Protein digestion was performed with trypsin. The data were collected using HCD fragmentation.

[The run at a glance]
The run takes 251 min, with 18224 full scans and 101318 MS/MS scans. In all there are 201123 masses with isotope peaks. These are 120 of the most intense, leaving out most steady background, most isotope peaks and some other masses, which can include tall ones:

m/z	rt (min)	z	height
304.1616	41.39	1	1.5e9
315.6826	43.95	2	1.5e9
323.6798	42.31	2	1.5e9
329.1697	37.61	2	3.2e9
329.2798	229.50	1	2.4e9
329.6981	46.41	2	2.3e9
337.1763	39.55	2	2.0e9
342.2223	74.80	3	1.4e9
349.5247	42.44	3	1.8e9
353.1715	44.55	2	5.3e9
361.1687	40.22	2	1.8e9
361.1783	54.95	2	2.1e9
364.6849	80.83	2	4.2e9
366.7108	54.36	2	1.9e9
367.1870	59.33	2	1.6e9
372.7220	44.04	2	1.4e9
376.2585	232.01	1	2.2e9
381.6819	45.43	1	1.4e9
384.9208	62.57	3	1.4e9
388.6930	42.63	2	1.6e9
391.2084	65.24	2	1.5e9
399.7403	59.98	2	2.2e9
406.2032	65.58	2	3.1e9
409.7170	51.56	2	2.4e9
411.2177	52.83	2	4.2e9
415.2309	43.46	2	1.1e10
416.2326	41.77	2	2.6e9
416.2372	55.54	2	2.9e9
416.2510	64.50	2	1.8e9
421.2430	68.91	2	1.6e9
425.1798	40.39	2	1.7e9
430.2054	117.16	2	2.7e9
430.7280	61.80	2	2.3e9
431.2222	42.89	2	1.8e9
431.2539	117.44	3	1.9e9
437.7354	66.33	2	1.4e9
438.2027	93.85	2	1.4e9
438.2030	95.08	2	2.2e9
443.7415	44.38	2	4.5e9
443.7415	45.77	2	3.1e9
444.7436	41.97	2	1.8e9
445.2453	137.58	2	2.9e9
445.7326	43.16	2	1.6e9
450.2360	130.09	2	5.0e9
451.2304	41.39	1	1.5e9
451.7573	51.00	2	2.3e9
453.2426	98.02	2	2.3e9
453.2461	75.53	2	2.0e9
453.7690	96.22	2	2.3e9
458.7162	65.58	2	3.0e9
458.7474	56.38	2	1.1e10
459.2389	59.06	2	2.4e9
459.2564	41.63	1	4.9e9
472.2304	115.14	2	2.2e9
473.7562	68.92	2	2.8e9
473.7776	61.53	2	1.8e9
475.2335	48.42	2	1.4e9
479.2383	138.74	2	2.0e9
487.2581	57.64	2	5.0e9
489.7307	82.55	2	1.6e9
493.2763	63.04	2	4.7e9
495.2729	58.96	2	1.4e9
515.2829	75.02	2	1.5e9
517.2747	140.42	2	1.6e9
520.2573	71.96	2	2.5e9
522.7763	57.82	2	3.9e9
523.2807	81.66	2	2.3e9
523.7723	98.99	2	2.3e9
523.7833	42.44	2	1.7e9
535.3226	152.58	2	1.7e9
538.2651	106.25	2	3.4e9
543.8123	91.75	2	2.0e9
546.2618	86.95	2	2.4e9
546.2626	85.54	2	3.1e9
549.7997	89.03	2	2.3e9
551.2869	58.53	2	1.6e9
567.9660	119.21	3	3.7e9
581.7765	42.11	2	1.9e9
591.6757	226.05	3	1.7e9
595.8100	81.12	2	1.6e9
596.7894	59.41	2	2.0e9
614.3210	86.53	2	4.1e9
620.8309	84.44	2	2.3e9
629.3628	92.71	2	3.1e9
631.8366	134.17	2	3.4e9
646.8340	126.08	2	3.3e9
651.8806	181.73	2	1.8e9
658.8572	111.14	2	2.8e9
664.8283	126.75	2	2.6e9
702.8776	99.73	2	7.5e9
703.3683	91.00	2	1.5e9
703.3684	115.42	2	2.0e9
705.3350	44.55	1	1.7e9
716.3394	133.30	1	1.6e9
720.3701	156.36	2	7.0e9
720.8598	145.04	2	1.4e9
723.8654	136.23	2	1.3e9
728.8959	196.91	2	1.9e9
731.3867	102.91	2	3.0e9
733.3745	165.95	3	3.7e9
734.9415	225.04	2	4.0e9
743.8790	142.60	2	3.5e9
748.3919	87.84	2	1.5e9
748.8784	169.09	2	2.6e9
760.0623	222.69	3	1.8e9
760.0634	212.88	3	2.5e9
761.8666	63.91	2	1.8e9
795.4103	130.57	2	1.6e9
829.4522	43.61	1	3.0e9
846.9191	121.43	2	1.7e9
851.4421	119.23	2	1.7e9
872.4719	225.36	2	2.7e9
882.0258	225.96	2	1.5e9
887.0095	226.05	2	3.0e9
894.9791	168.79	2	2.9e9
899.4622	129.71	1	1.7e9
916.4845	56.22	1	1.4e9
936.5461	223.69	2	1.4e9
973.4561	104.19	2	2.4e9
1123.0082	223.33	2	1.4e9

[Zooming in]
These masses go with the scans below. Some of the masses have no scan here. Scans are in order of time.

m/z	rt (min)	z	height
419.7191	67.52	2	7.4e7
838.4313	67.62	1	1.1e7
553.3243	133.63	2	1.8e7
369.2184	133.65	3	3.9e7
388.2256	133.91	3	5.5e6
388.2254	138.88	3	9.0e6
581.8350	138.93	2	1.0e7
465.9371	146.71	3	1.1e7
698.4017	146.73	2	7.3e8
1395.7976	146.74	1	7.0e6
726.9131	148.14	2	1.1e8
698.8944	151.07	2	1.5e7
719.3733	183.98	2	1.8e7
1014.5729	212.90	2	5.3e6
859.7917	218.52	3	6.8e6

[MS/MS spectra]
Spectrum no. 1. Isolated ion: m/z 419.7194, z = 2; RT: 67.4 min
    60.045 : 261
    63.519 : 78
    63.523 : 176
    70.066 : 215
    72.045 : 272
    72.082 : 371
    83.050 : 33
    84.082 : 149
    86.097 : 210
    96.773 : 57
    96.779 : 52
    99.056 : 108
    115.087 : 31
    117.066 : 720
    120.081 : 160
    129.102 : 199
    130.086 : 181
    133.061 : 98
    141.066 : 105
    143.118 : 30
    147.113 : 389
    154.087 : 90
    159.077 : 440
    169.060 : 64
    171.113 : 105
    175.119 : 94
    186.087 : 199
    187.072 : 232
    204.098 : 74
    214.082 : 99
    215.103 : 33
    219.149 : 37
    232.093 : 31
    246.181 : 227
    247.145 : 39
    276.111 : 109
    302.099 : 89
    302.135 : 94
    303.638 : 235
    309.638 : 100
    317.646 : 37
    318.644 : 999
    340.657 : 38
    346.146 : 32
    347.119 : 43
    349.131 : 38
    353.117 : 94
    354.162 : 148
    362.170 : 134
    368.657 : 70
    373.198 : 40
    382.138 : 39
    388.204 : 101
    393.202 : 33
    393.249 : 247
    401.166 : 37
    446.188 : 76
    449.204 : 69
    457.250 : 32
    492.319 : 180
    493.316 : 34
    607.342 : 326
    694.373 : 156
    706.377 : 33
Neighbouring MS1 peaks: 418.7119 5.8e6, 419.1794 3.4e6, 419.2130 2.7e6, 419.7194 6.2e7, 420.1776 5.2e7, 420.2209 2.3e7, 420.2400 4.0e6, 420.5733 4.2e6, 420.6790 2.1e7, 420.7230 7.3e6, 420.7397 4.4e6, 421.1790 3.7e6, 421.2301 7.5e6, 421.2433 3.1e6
Fragment matches: 147.113 [y1], 246.181 [y2], 393.249 [y3], 492.319 [y4], 607.342 [y5], 694.373 [y6], 232.093 [b2], 347.119 [b3], 446.188 [b4], 129.102 [y1-H2O], 130.086 [y1-NH3], 214.082 [b2-H2O], 117.066 [a1], 204.098 [a2], 302.135 [internal-SDV], 362.170 [internal-DVF], 449.204 [internal-SDVF], 60.045 [imm(S)], 72.082 [imm(V)], 84.082 [imm(K-NH3)], 120.081 [imm(F)]
Shortlist:
#1 [Carbamidomethyl]-SSDVFVK (prob. 0.85)

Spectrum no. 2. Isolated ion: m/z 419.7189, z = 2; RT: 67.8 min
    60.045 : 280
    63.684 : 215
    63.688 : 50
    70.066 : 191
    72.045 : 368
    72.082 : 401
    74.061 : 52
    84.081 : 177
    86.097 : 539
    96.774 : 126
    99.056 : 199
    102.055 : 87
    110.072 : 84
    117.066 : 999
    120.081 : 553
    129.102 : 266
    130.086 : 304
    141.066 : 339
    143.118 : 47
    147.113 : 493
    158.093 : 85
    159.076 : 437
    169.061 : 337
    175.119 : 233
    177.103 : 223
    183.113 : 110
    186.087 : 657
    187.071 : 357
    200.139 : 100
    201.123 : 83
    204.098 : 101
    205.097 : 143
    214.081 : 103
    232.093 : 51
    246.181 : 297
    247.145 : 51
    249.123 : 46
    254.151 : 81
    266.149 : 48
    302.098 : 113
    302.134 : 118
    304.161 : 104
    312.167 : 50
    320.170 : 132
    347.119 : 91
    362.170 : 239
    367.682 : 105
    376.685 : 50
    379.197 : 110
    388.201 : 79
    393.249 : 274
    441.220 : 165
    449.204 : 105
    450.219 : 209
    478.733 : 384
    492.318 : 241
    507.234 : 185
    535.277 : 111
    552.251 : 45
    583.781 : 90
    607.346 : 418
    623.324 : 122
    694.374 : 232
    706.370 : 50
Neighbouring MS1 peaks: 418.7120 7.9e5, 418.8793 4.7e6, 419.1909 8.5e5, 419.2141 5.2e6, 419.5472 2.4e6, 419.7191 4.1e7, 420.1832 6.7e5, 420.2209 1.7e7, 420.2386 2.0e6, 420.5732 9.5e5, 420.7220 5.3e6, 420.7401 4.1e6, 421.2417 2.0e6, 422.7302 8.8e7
The same precursor as scan 1 and at about the same time. Shared peaks include that scan's b2, b3, y1, y2, y3, y4, y5 and y6.
Fragment matches: 147.113 [y1], 246.181 [y2], 393.249 [y3], 492.318 [y4], 607.346 [y5], 694.374 [y6], 232.093 [b2], 347.119 [b3], 129.102 [y1-H2O], 130.086 [y1-NH3], 214.081 [b2-H2O], 117.066 [a1], 204.098 [a2], 302.134 [internal-SDV], 362.170 [internal-DVF], 449.204 [internal-SDVF], 60.045 [imm(S)], 72.082 [imm(V)], 84.081 [imm(K-NH3)], 120.081 [imm(F)]
Shortlist:
#1 [Carbamidomethyl]-SSDVFVK (prob. 0.80)

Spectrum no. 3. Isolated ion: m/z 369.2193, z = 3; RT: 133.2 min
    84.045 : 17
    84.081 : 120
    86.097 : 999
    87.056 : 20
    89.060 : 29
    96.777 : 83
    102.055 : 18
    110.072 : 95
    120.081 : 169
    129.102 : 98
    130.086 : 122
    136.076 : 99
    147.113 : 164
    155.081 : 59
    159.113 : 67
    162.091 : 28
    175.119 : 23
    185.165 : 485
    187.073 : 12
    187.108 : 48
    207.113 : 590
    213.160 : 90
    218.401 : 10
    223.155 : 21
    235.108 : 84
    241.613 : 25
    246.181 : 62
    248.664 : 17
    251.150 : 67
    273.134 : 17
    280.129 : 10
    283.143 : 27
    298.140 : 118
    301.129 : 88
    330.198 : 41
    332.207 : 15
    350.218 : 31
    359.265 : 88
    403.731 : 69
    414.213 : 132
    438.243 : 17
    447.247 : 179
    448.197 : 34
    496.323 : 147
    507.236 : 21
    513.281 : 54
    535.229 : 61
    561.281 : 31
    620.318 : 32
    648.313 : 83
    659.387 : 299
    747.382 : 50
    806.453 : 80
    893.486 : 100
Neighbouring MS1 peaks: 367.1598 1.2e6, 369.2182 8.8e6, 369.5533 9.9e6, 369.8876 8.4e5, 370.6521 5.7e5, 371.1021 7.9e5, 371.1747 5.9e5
Fragment matches: 147.113 [y1], 246.181 [y2], 359.265 [y3], 496.323 [y4], 248.664 [y4²⁺], 659.387 [y5], 330.198 [y5²⁺], 806.453 [y6], 403.731 [y6²⁺], 893.486 [y7], 447.247 [y7²⁺], 213.160 [b2], 747.382 [b6], 129.102 [y1-H2O], 130.086 [y1-NH3], 438.243 [y7-H2O²⁺], 185.165 [a2], 159.113 [internal-VS-CO], 187.108 [internal-VS], 207.113 [internal-SF-CO], 223.155 [internal-HL-CO], 235.108 [internal-SF], 251.150 [internal-HL], 273.134 [internal-YH-CO], 301.129 [internal-YH], 350.218 [internal-HLV], 414.213 [internal-YHL], 448.197 [internal-FYH], 513.281 [internal-YHLV], 535.229 [internal-SFYH], 561.281 [internal-FYHL], 84.081 [imm(K-NH3)], 86.097 [imm(L/I)], 110.072 [imm(H)], 120.081 [imm(F)], 136.076 [imm(Y)]
Shortlist:
#1 LVSFYHLVK (prob. 0.99)

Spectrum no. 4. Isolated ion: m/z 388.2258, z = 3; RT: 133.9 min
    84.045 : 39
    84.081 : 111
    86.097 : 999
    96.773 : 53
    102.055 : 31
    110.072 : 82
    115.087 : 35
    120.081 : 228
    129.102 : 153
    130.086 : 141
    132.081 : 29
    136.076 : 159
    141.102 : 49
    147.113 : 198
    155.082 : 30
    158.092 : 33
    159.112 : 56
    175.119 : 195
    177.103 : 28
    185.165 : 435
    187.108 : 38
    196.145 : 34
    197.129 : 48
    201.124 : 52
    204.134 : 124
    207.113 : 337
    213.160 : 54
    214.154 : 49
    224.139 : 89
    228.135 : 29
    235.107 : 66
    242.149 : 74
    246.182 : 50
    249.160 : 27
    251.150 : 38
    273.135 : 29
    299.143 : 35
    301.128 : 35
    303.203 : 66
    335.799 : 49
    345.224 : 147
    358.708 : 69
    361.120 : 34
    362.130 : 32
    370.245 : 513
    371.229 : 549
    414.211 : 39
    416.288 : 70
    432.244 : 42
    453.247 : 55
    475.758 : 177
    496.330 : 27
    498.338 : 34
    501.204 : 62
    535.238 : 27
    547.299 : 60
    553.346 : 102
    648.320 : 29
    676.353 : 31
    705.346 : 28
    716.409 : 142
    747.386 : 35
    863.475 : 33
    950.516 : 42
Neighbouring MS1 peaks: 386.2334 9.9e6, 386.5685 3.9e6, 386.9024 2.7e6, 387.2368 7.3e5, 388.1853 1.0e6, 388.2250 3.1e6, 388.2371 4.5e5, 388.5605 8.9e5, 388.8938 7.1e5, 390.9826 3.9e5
Fragment matches: no assignments
Shortlist: unassigned

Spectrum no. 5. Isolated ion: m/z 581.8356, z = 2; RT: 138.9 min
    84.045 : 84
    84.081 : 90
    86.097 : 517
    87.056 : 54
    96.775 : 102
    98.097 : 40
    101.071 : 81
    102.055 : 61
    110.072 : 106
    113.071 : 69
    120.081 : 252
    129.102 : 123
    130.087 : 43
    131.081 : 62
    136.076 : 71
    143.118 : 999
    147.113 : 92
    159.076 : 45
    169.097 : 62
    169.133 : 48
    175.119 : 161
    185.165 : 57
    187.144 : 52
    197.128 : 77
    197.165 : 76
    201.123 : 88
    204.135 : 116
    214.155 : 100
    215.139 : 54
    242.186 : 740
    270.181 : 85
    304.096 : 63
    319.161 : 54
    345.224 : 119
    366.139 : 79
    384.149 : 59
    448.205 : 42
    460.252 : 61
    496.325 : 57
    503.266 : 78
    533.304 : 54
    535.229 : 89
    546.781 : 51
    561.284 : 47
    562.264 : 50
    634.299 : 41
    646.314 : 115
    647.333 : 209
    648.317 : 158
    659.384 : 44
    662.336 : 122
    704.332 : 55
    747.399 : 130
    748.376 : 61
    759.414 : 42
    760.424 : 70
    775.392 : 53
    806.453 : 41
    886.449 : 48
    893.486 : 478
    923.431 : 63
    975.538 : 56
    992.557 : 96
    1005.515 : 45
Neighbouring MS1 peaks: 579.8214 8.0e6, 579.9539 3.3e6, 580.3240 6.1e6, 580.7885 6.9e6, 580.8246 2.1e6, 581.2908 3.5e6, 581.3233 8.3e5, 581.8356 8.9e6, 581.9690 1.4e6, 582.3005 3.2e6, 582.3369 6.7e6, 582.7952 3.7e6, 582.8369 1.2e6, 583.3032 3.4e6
Compared with scan 3, this peptide measures about 57.02 Da heavier. The peaks in common include scan 3's y1, y4, y5, y6 and y7. Shifted by that mass: that scan's b2 to 270.181.
Fragment matches: 147.113 [y1], 496.325 [y4], 659.384 [y5], 806.453 [y6], 893.486 [y7], 992.557 [y8], 270.181 [b2], 129.102 [y1-H2O], 130.087 [y1-NH3], 975.538 [y8-NH3], 143.118 [a1], 242.186 [a2], 535.229 [internal-SFYH], 561.284 [internal-FYHL], 84.081 [imm(K-NH3)], 86.097 [imm(L/I)], 110.072 [imm(H)], 120.081 [imm(F)], 136.076 [imm(Y)]
Shortlist:
#1 [Carbamidomethyl]-LVSFYHLVK (prob. 0.85)

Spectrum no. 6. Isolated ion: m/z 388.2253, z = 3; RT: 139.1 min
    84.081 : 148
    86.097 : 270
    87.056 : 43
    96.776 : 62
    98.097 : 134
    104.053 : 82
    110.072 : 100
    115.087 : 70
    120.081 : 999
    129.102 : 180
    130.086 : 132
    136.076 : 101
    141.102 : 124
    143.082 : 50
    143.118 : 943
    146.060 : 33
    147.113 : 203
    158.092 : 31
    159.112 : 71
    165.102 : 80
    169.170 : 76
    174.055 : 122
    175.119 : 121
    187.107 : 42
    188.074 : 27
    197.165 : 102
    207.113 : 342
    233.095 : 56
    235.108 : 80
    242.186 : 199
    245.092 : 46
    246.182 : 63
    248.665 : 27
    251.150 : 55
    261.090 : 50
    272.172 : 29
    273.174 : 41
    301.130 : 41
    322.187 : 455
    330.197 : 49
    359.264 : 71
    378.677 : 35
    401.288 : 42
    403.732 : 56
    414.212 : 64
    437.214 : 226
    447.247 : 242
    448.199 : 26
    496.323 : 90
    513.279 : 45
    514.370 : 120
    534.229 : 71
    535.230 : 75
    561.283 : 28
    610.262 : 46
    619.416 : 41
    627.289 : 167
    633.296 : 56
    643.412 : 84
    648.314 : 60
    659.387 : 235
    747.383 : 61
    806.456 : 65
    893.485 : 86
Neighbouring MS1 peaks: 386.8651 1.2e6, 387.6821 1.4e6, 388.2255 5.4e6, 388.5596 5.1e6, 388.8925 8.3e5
The same neutral mass as scan 5, in a different charge state and at about the same time. Shared peaks include that scan's y1, y4, y5, y6 and y7.
Fragment matches: 147.113 [y1], 246.182 [y2], 359.264 [y3], 496.323 [y4], 248.665 [y4²⁺], 659.387 [y5], 330.197 [y5²⁺], 806.456 [y6], 403.732 [y6²⁺], 893.485 [y7], 447.247 [y7²⁺], 129.102 [y1-H2O], 130.086 [y1-NH3], 143.118 [a1], 242.186 [a2], 159.112 [internal-VS-CO], 187.107 [internal-VS], 207.113 [internal-SF-CO], 235.108 [internal-SF], 251.150 [internal-HL], 301.130 [internal-YH], 414.212 [internal-YHL], 448.199 [internal-FYH], 513.279 [internal-YHLV], 535.230 [internal-SFYH], 561.283 [internal-FYHL], 84.081 [imm(K-NH3)], 86.097 [imm(L/I)], 110.072 [imm(H)], 120.081 [imm(F)], 136.076 [imm(Y)]
Shortlist:
#1 [Carbamidomethyl]-LVSFYHLVK (prob. 0.70)

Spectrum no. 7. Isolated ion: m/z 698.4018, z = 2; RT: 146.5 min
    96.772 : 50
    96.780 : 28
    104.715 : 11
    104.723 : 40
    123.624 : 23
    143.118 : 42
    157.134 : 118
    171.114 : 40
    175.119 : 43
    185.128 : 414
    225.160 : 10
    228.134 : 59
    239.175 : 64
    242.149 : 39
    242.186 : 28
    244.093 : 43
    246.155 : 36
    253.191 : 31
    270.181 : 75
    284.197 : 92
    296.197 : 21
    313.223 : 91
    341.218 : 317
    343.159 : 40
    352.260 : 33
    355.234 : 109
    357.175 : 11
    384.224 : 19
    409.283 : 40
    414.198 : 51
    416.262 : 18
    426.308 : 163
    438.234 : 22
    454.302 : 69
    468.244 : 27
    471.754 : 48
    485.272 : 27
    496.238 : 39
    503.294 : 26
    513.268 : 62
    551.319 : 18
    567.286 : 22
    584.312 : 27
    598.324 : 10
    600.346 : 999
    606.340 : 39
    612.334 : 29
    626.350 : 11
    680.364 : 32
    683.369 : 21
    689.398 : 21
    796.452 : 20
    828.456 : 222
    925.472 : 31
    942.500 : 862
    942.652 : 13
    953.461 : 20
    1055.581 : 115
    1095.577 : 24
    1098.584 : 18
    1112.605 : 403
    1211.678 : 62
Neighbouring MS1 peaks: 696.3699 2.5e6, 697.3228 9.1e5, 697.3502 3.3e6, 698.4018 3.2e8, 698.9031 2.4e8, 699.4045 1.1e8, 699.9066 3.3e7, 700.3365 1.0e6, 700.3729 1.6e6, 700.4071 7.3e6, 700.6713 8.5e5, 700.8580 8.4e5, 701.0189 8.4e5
Fragment matches: 175.119 [y1], 246.155 [y2], 416.262 [y4], 503.294 [y5], 600.346 [y6], 828.456 [y8], 942.500 [y9], 471.754 [y9²⁺], 1055.581 [y10], 1112.605 [y11], 1211.678 [y12], 606.340 [y12²⁺], 185.128 [b2], 284.197 [b3], 341.218 [b4], 454.302 [b5], 796.452 [b8], 925.472 [y9-NH3], 1095.577 [y11-NH3], 551.319 [b6-NH3], 680.364 [b7-NH3], 157.134 [a2], 313.223 [a4], 426.308 [a5], 689.398 [precursor-H2O²⁺], 143.118 [internal-AV-CO], 171.114 [internal-AV], 228.134 [internal-IN], 242.149 [internal-GLA], 244.093 [internal-NE], 270.181 [internal-VGI], 343.159 [internal-NEV], 357.175 [internal-INE], 384.224 [internal-VGIN], 414.198 [internal-GINE]
Shortlist:
#1 LAVGINEVPSGLAR (prob. 0.99)

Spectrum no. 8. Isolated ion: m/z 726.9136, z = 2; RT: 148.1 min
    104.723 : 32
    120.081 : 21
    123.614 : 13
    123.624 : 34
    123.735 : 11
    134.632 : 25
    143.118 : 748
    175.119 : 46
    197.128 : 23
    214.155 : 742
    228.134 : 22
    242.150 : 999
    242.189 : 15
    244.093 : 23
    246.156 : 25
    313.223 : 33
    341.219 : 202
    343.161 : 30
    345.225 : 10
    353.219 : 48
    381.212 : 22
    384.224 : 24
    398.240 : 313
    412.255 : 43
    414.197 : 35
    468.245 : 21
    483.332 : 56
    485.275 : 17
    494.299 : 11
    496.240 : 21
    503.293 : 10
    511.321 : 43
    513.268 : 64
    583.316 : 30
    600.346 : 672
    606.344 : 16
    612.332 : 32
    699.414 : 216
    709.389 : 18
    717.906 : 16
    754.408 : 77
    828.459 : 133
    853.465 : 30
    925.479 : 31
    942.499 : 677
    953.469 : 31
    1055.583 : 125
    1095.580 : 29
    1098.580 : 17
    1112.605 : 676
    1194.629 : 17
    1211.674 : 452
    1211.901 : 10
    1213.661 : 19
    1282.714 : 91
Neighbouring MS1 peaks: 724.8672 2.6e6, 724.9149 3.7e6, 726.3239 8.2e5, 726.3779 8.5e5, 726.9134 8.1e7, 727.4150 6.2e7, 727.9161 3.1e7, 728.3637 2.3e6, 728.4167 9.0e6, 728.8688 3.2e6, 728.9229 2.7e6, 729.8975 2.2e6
Compared with scan 7, the neutral mass is about 57.02 Da heavier. Recurring here: that scan's y5, y6, y8, y9, y10, y11, y12 and y12²⁺. Moved by the same mass: that scan's b2 to 242.150, b3 to 341.219, b4 to 398.240, b5 to 511.321.
Fragment matches: 175.119 [y1], 246.156 [y2], 503.293 [y5], 600.346 [y6], 699.414 [y7], 828.459 [y8], 942.499 [y9], 1055.583 [y10], 1112.605 [y11], 1211.674 [y12], 606.344 [y12²⁺], 1282.714 [y13], 242.150 [b2], 341.219 [b3], 398.240 [b4], 511.321 [b5], 754.408 [b7], 583.316 [y6-NH3], 925.479 [y9-NH3], 1095.580 [y11-NH3], 143.118 [a1], 214.155 [a2], 313.223 [a3], 483.332 [a5], 717.906 [precursor-H2O²⁺], 197.128 [internal-VP], 228.134 [internal-IN], 244.093 [internal-NE], 343.161 [internal-NEV], 384.224 [internal-VGIN], 414.197 [internal-GINE]
Shortlist:
#1 [Carbamidomethyl]-LAVGINEVPSGLAR (prob. 0.75)

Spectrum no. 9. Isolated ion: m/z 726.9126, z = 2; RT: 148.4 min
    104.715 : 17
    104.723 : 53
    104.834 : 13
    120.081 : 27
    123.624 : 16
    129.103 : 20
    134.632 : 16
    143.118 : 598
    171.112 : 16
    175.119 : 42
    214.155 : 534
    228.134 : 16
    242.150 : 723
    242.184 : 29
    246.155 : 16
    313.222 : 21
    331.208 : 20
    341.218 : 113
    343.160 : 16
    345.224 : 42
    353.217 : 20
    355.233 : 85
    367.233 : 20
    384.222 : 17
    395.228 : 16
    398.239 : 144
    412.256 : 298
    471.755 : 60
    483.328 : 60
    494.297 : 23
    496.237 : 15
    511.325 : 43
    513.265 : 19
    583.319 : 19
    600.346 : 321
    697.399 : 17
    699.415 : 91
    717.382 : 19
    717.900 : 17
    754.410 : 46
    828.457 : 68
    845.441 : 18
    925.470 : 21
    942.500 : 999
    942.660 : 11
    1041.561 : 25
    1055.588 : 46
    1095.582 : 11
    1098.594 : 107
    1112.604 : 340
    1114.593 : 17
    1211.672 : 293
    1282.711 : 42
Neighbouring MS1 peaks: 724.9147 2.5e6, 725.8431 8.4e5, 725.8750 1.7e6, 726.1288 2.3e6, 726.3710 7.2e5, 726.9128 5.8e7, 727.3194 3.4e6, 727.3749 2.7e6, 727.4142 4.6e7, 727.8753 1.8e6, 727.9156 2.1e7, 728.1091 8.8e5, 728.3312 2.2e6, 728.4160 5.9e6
Relative to scan 7, the neutral mass is about 57.02 Da heavier. Shared peaks include scan 7's y2, y6, y8, y9, y9²⁺, y10, y11 and y12. Shifted by that mass: scan 7's b2 to 242.150, b3 to 341.218, b4 to 398.239, b5 to 511.325.
Fragment matches: 175.119 [y1], 246.155 [y2], 600.346 [y6], 699.415 [y7], 828.457 [y8], 942.500 [y9], 471.755 [y9²⁺], 1055.588 [y10], 1112.604 [y11], 1211.672 [y12], 1282.711 [y13], 171.112 [b1], 242.150 [b2], 341.218 [b3], 398.239 [b4], 511.325 [b5], 754.410 [b7], 583.319 [y6-NH3], 925.470 [y9-NH3], 1095.582 [y11-NH3], 143.118 [a1], 214.155 [a2], 313.222 [a3], 483.328 [a5], 717.900 [precursor-H2O²⁺], 228.134 [internal-IN], 343.160 [internal-NEV], 384.222 [internal-VGIN]
Shortlist:
#1 [Carbamidomethyl]-LAVGINEVPSGLAR (prob. 0.85)

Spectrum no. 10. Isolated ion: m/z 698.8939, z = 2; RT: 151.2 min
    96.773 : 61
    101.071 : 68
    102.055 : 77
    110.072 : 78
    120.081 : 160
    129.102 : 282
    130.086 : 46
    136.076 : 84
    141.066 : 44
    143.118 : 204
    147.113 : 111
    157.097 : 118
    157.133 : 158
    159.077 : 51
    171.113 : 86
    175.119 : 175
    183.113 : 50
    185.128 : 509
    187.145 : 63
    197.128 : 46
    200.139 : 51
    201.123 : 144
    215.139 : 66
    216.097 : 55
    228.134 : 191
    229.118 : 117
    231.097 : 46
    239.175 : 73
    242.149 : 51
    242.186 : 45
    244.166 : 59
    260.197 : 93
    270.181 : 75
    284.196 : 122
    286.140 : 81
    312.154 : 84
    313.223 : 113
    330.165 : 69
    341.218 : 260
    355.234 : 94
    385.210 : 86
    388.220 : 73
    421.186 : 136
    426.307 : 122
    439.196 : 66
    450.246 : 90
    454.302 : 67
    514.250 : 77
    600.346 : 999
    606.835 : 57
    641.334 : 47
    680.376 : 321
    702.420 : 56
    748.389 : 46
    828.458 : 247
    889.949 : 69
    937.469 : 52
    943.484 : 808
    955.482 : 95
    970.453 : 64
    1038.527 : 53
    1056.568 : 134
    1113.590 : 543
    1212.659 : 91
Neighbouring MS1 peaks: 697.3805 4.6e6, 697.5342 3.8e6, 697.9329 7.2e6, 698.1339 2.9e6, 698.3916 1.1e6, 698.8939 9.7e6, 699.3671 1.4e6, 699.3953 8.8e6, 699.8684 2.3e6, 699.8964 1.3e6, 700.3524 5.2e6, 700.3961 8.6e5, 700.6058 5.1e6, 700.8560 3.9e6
Compared with scan 7, the neutral mass is about 0.98 Da heavier. Shared peaks include scan 7's b2, b3, b4, b5, y1, y6 and y8. Shifted by that mass, divided by the ion's charge: scan 7's y9 to 943.484, y10 to 1056.568, y11 to 1113.590, y12 to 1212.659, y12²⁺ to 606.835.
Fragment matches: 175.119 [y1], 600.346 [y6], 828.458 [y8], 943.484 [y9], 1056.568 [y10], 1113.590 [y11], 1212.659 [y12], 606.835 [y12²⁺], 185.128 [b2], 284.196 [b3], 341.218 [b4], 454.302 [b5], 157.133 [a2], 313.223 [a4], 426.307 [a5], 129.102 [internal-VG-CO], 143.118 [internal-AV-CO], 157.097 [internal-VG], 171.113 [internal-AV], 197.128 [internal-VP], 201.123 [internal-IN[Deamidated]-CO], 228.134 [internal-AVG], 229.118 [internal-IN[Deamidated]], 242.149 [internal-GLA], 270.181 [internal-VGI], 286.140 [internal-GIN[Deamidated]], 385.210 [internal-VGIN[Deamidated]], 102.055 [imm(E)]
Shortlist:
#1 LAVGIN[Deamidated]EVPSGLAR (prob. 0.99)

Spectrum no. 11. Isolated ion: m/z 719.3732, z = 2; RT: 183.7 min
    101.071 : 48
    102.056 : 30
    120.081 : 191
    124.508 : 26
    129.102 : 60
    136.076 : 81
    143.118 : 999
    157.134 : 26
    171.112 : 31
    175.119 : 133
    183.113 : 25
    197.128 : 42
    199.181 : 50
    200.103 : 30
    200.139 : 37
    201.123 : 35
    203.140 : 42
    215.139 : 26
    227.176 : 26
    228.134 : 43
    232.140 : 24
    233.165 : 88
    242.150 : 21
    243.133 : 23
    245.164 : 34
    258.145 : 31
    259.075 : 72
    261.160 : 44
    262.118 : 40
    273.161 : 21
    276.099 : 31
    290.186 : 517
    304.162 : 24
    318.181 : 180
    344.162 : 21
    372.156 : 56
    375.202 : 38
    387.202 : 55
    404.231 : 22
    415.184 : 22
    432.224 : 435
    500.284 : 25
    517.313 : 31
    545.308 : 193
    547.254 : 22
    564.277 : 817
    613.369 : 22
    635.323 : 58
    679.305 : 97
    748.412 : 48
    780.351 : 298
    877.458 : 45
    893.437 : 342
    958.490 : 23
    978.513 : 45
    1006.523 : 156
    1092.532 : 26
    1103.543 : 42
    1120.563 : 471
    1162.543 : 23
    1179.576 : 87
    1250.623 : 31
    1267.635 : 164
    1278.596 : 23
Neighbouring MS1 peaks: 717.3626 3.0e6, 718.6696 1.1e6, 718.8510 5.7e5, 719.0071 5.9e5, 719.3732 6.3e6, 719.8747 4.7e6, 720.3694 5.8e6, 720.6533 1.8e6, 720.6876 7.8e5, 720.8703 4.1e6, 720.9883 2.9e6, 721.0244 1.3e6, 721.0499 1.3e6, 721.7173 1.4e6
Fragment matches: 175.119 [y1], 304.162 [y2], 564.277 [y4], 679.305 [y5], 780.351 [y6], 893.437 [y7], 1006.523 [y8], 1120.563 [y9], 1267.635 [y10], 171.112 [b1], 318.181 [b2], 432.224 [b3], 545.308 [b4], 547.254 [y4-NH3], 1103.543 [y9-NH3], 143.118 [a1], 290.186 [a2], 404.231 [a3], 517.313 [a4], 197.128 [internal-LT-H2O], 199.181 [internal-LL-CO], 200.139 [internal-NL-CO], 215.139 [internal-LT], 227.176 [internal-LL], 228.134 [internal-NL], 262.118 [internal-FN], 375.202 [internal-FNL], 102.056 [imm(E)], 120.081 [imm(F)], 136.076 [imm(Y)]
Shortlist:
#1 [Carbamidomethyl]-IFNLLTDPYER (prob. 0.90)

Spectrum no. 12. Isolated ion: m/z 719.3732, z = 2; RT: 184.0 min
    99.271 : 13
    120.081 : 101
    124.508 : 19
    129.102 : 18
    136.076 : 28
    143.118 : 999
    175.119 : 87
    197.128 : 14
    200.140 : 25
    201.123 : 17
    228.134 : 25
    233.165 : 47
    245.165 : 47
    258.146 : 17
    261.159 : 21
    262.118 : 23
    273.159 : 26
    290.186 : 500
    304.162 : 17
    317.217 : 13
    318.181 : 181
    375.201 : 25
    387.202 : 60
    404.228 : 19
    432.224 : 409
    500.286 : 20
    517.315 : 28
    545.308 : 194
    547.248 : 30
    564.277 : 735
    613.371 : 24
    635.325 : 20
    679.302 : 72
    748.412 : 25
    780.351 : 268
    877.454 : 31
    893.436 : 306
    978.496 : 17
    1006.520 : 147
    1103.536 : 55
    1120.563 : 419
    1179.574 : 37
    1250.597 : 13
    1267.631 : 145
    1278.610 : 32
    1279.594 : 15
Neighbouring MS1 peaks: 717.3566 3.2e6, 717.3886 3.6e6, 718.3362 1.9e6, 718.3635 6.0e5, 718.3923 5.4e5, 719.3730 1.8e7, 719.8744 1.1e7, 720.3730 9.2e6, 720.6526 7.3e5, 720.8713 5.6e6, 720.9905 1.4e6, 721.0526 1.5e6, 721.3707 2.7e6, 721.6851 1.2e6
The same precursor as scan 11 and at about the same time. Shared peaks include scan 11's y2, y4, y5, y6, y7, y8, y9 and y10.
Fragment matches: 175.119 [y1], 304.162 [y2], 564.277 [y4], 679.302 [y5], 780.351 [y6], 893.436 [y7], 1006.520 [y8], 1120.563 [y9], 1267.631 [y10], 318.181 [b2], 432.224 [b3], 545.308 [b4], 547.248 [y4-NH3], 1103.536 [y9-NH3], 1250.597 [y10-NH3], 143.118 [a1], 290.186 [a2], 404.228 [a3], 517.315 [a4], 200.140 [internal-NL-CO], 228.134 [internal-NL], 262.118 [internal-FN], 375.201 [internal-FNL], 120.081 [imm(F)], 136.076 [imm(Y)]
Shortlist:
#1 [Carbamidomethyl]-IFNLLTDPYER (prob. 0.85)

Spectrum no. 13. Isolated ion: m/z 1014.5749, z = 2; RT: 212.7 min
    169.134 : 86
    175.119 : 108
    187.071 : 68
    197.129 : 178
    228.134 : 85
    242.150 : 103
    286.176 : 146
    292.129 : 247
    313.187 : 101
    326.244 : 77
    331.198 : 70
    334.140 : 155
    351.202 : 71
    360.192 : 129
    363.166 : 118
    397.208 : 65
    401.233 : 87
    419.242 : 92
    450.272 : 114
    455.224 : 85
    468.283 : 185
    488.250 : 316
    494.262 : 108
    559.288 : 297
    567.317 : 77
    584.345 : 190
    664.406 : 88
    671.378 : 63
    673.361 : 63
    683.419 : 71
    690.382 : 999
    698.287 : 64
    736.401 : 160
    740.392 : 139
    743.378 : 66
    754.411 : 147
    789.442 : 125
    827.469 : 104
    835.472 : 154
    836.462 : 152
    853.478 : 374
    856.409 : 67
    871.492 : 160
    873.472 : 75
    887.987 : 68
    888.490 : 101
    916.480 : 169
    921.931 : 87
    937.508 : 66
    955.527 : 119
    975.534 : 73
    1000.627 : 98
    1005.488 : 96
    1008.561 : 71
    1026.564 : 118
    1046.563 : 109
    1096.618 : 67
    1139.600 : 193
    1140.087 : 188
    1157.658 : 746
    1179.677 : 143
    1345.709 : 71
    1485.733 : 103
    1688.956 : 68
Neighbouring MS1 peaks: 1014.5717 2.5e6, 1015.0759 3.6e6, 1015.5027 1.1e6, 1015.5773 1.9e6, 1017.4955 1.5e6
Fragment matches: 331.198 [y3], 494.262 [y4], 690.382 [y6], 789.442 [y7], 1157.658 [y11], 286.176 [b3], 584.345 [b6], 671.378 [b7], 871.492 [b9], 313.187 [y3-H2O], 673.361 [y6-NH3], 873.472 [y8-NH3], 567.317 [b6-NH3], 754.411 [b8-H2O], 853.478 [b9-H2O], 360.192 [internal-PVY], 363.166 [internal-YQA], 468.283 [internal-PIGTV], 488.250 [internal-PVYQ], 559.288 [internal-PVYQA]
Shortlist:
#1 TAIINASTVPIGTVPVYQAL (prob. 0.90)

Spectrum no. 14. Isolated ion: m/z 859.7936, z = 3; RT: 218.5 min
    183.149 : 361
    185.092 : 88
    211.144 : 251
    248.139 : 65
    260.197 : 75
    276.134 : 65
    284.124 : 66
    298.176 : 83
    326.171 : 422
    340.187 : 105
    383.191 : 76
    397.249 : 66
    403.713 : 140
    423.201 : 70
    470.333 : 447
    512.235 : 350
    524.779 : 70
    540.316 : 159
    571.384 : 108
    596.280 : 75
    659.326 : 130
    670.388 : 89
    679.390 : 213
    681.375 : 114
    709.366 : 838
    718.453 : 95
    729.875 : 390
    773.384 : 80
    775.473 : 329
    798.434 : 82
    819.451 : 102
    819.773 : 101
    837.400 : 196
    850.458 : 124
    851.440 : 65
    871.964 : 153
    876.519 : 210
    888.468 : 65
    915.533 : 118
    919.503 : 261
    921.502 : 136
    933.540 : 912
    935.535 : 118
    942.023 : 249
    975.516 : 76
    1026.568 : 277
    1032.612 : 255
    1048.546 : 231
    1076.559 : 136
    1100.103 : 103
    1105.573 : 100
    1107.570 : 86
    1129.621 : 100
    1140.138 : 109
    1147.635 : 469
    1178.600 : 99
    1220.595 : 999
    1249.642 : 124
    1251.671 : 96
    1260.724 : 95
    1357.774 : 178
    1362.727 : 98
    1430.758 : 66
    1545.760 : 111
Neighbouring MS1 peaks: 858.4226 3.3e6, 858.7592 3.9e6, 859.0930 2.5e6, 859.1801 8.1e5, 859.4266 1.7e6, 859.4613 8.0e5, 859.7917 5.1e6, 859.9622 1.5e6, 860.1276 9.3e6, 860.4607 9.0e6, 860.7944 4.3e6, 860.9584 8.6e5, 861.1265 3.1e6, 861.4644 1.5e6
Fragment matches: 260.197 [y2], 470.333 [y4], 571.384 [y5], 718.453 [y6], 775.473 [y7], 876.519 [y8], 933.540 [y9], 1032.612 [y10], 1147.635 [y11], 1260.724 [y12], 1357.774 [y13], 679.390 [y13²⁺], 596.280 [b4], 709.366 [b5], 403.713 [b6²⁺], 1220.595 [b10], 659.326 [b11²⁺], 1545.760 [b13], 773.384 [b13²⁺], 915.533 [y9-H2O], 670.388 [y13-H2O²⁺], 888.468 [b7-NH3], 681.375 [a5], 183.149 [internal-LP-CO], 211.144 [internal-LP], 284.124 [internal-GEP], 326.171 [internal-PVE], 340.187 [internal-EPI], 383.191 [internal-PVEG], 512.235 [internal-PVEGE]
Shortlist:
#1 YREFLPVEGEPIDVGTGFTPLLK (prob. 0.99)

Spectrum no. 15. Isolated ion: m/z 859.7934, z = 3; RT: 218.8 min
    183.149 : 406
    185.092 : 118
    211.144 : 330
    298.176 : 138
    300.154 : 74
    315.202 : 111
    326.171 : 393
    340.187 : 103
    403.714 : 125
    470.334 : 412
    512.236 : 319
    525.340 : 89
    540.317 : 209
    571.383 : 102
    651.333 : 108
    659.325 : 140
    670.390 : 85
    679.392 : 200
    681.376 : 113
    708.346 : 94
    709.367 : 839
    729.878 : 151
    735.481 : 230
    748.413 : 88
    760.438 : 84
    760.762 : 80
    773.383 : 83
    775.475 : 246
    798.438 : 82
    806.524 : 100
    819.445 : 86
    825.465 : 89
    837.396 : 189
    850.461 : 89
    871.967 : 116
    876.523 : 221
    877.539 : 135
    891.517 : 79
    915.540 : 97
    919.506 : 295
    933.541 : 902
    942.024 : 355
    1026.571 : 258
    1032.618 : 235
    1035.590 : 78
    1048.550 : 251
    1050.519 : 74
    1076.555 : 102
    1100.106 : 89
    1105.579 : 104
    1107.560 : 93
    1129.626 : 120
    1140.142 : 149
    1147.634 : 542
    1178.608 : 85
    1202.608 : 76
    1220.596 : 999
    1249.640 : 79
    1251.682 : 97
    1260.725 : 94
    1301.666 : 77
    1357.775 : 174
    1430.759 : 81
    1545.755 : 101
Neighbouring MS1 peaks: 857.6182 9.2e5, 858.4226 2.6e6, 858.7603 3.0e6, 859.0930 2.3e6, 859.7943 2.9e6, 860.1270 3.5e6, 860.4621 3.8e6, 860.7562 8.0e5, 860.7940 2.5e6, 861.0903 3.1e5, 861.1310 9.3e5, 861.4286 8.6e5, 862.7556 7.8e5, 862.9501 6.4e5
Same precursor as scan 14 and at about the same time. The peaks in common include scan 14's y7, y8, y9, y10, y11, y12, y13 and y13²⁺.
Fragment matches: 470.334 [y4], 571.383 [y5], 775.475 [y7], 876.523 [y8], 933.541 [y9], 1032.618 [y10], 1147.634 [y11], 1260.725 [y12], 1357.775 [y13], 679.392 [y13²⁺], 709.367 [b5], 403.714 [b6²⁺], 1220.596 [b10], 659.325 [b11²⁺], 1545.755 [b13], 773.383 [b13²⁺], 915.540 [y9-H2O], 1129.626 [y11-H2O], 670.390 [y13-H2O²⁺], 681.376 [a5], 183.149 [internal-LP-CO], 211.144 [internal-LP], 326.171 [internal-PVE], 340.187 [internal-EPI], 512.236 [internal-PVEGE]
Shortlist:
#1 YREFLPVEGEPIDVGTGFTPLLK (prob. 0.99)

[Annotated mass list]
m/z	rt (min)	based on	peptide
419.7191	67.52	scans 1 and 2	[Carbamidomethyl]-SSDVFVK
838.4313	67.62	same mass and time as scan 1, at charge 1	[Carbamidomethyl]-SSDVFVK
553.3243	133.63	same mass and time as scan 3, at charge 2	LVSFYHLVK
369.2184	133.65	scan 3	LVSFYHLVK
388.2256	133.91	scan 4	unassigned
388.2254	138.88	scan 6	[Carbamidomethyl]-LVSFYHLVK (uncertain)
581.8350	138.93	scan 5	[Carbamidomethyl]-LVSFYHLVK
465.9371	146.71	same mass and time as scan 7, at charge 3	LAVGINEVPSGLAR
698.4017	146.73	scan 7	LAVGINEVPSGLAR
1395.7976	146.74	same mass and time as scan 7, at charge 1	LAVGINEVPSGLAR
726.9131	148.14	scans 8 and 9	[Carbamidomethyl]-LAVGINEVPSGLAR
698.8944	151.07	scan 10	LAVGIN[Deamidated]EVPSGLAR
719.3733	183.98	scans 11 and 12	[Carbamidomethyl]-IFNLLTDPYER
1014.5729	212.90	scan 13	TAIINASTVPIGTVPVYQAL
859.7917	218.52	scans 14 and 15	YREFLPVEGEPIDVGTGFTPLLK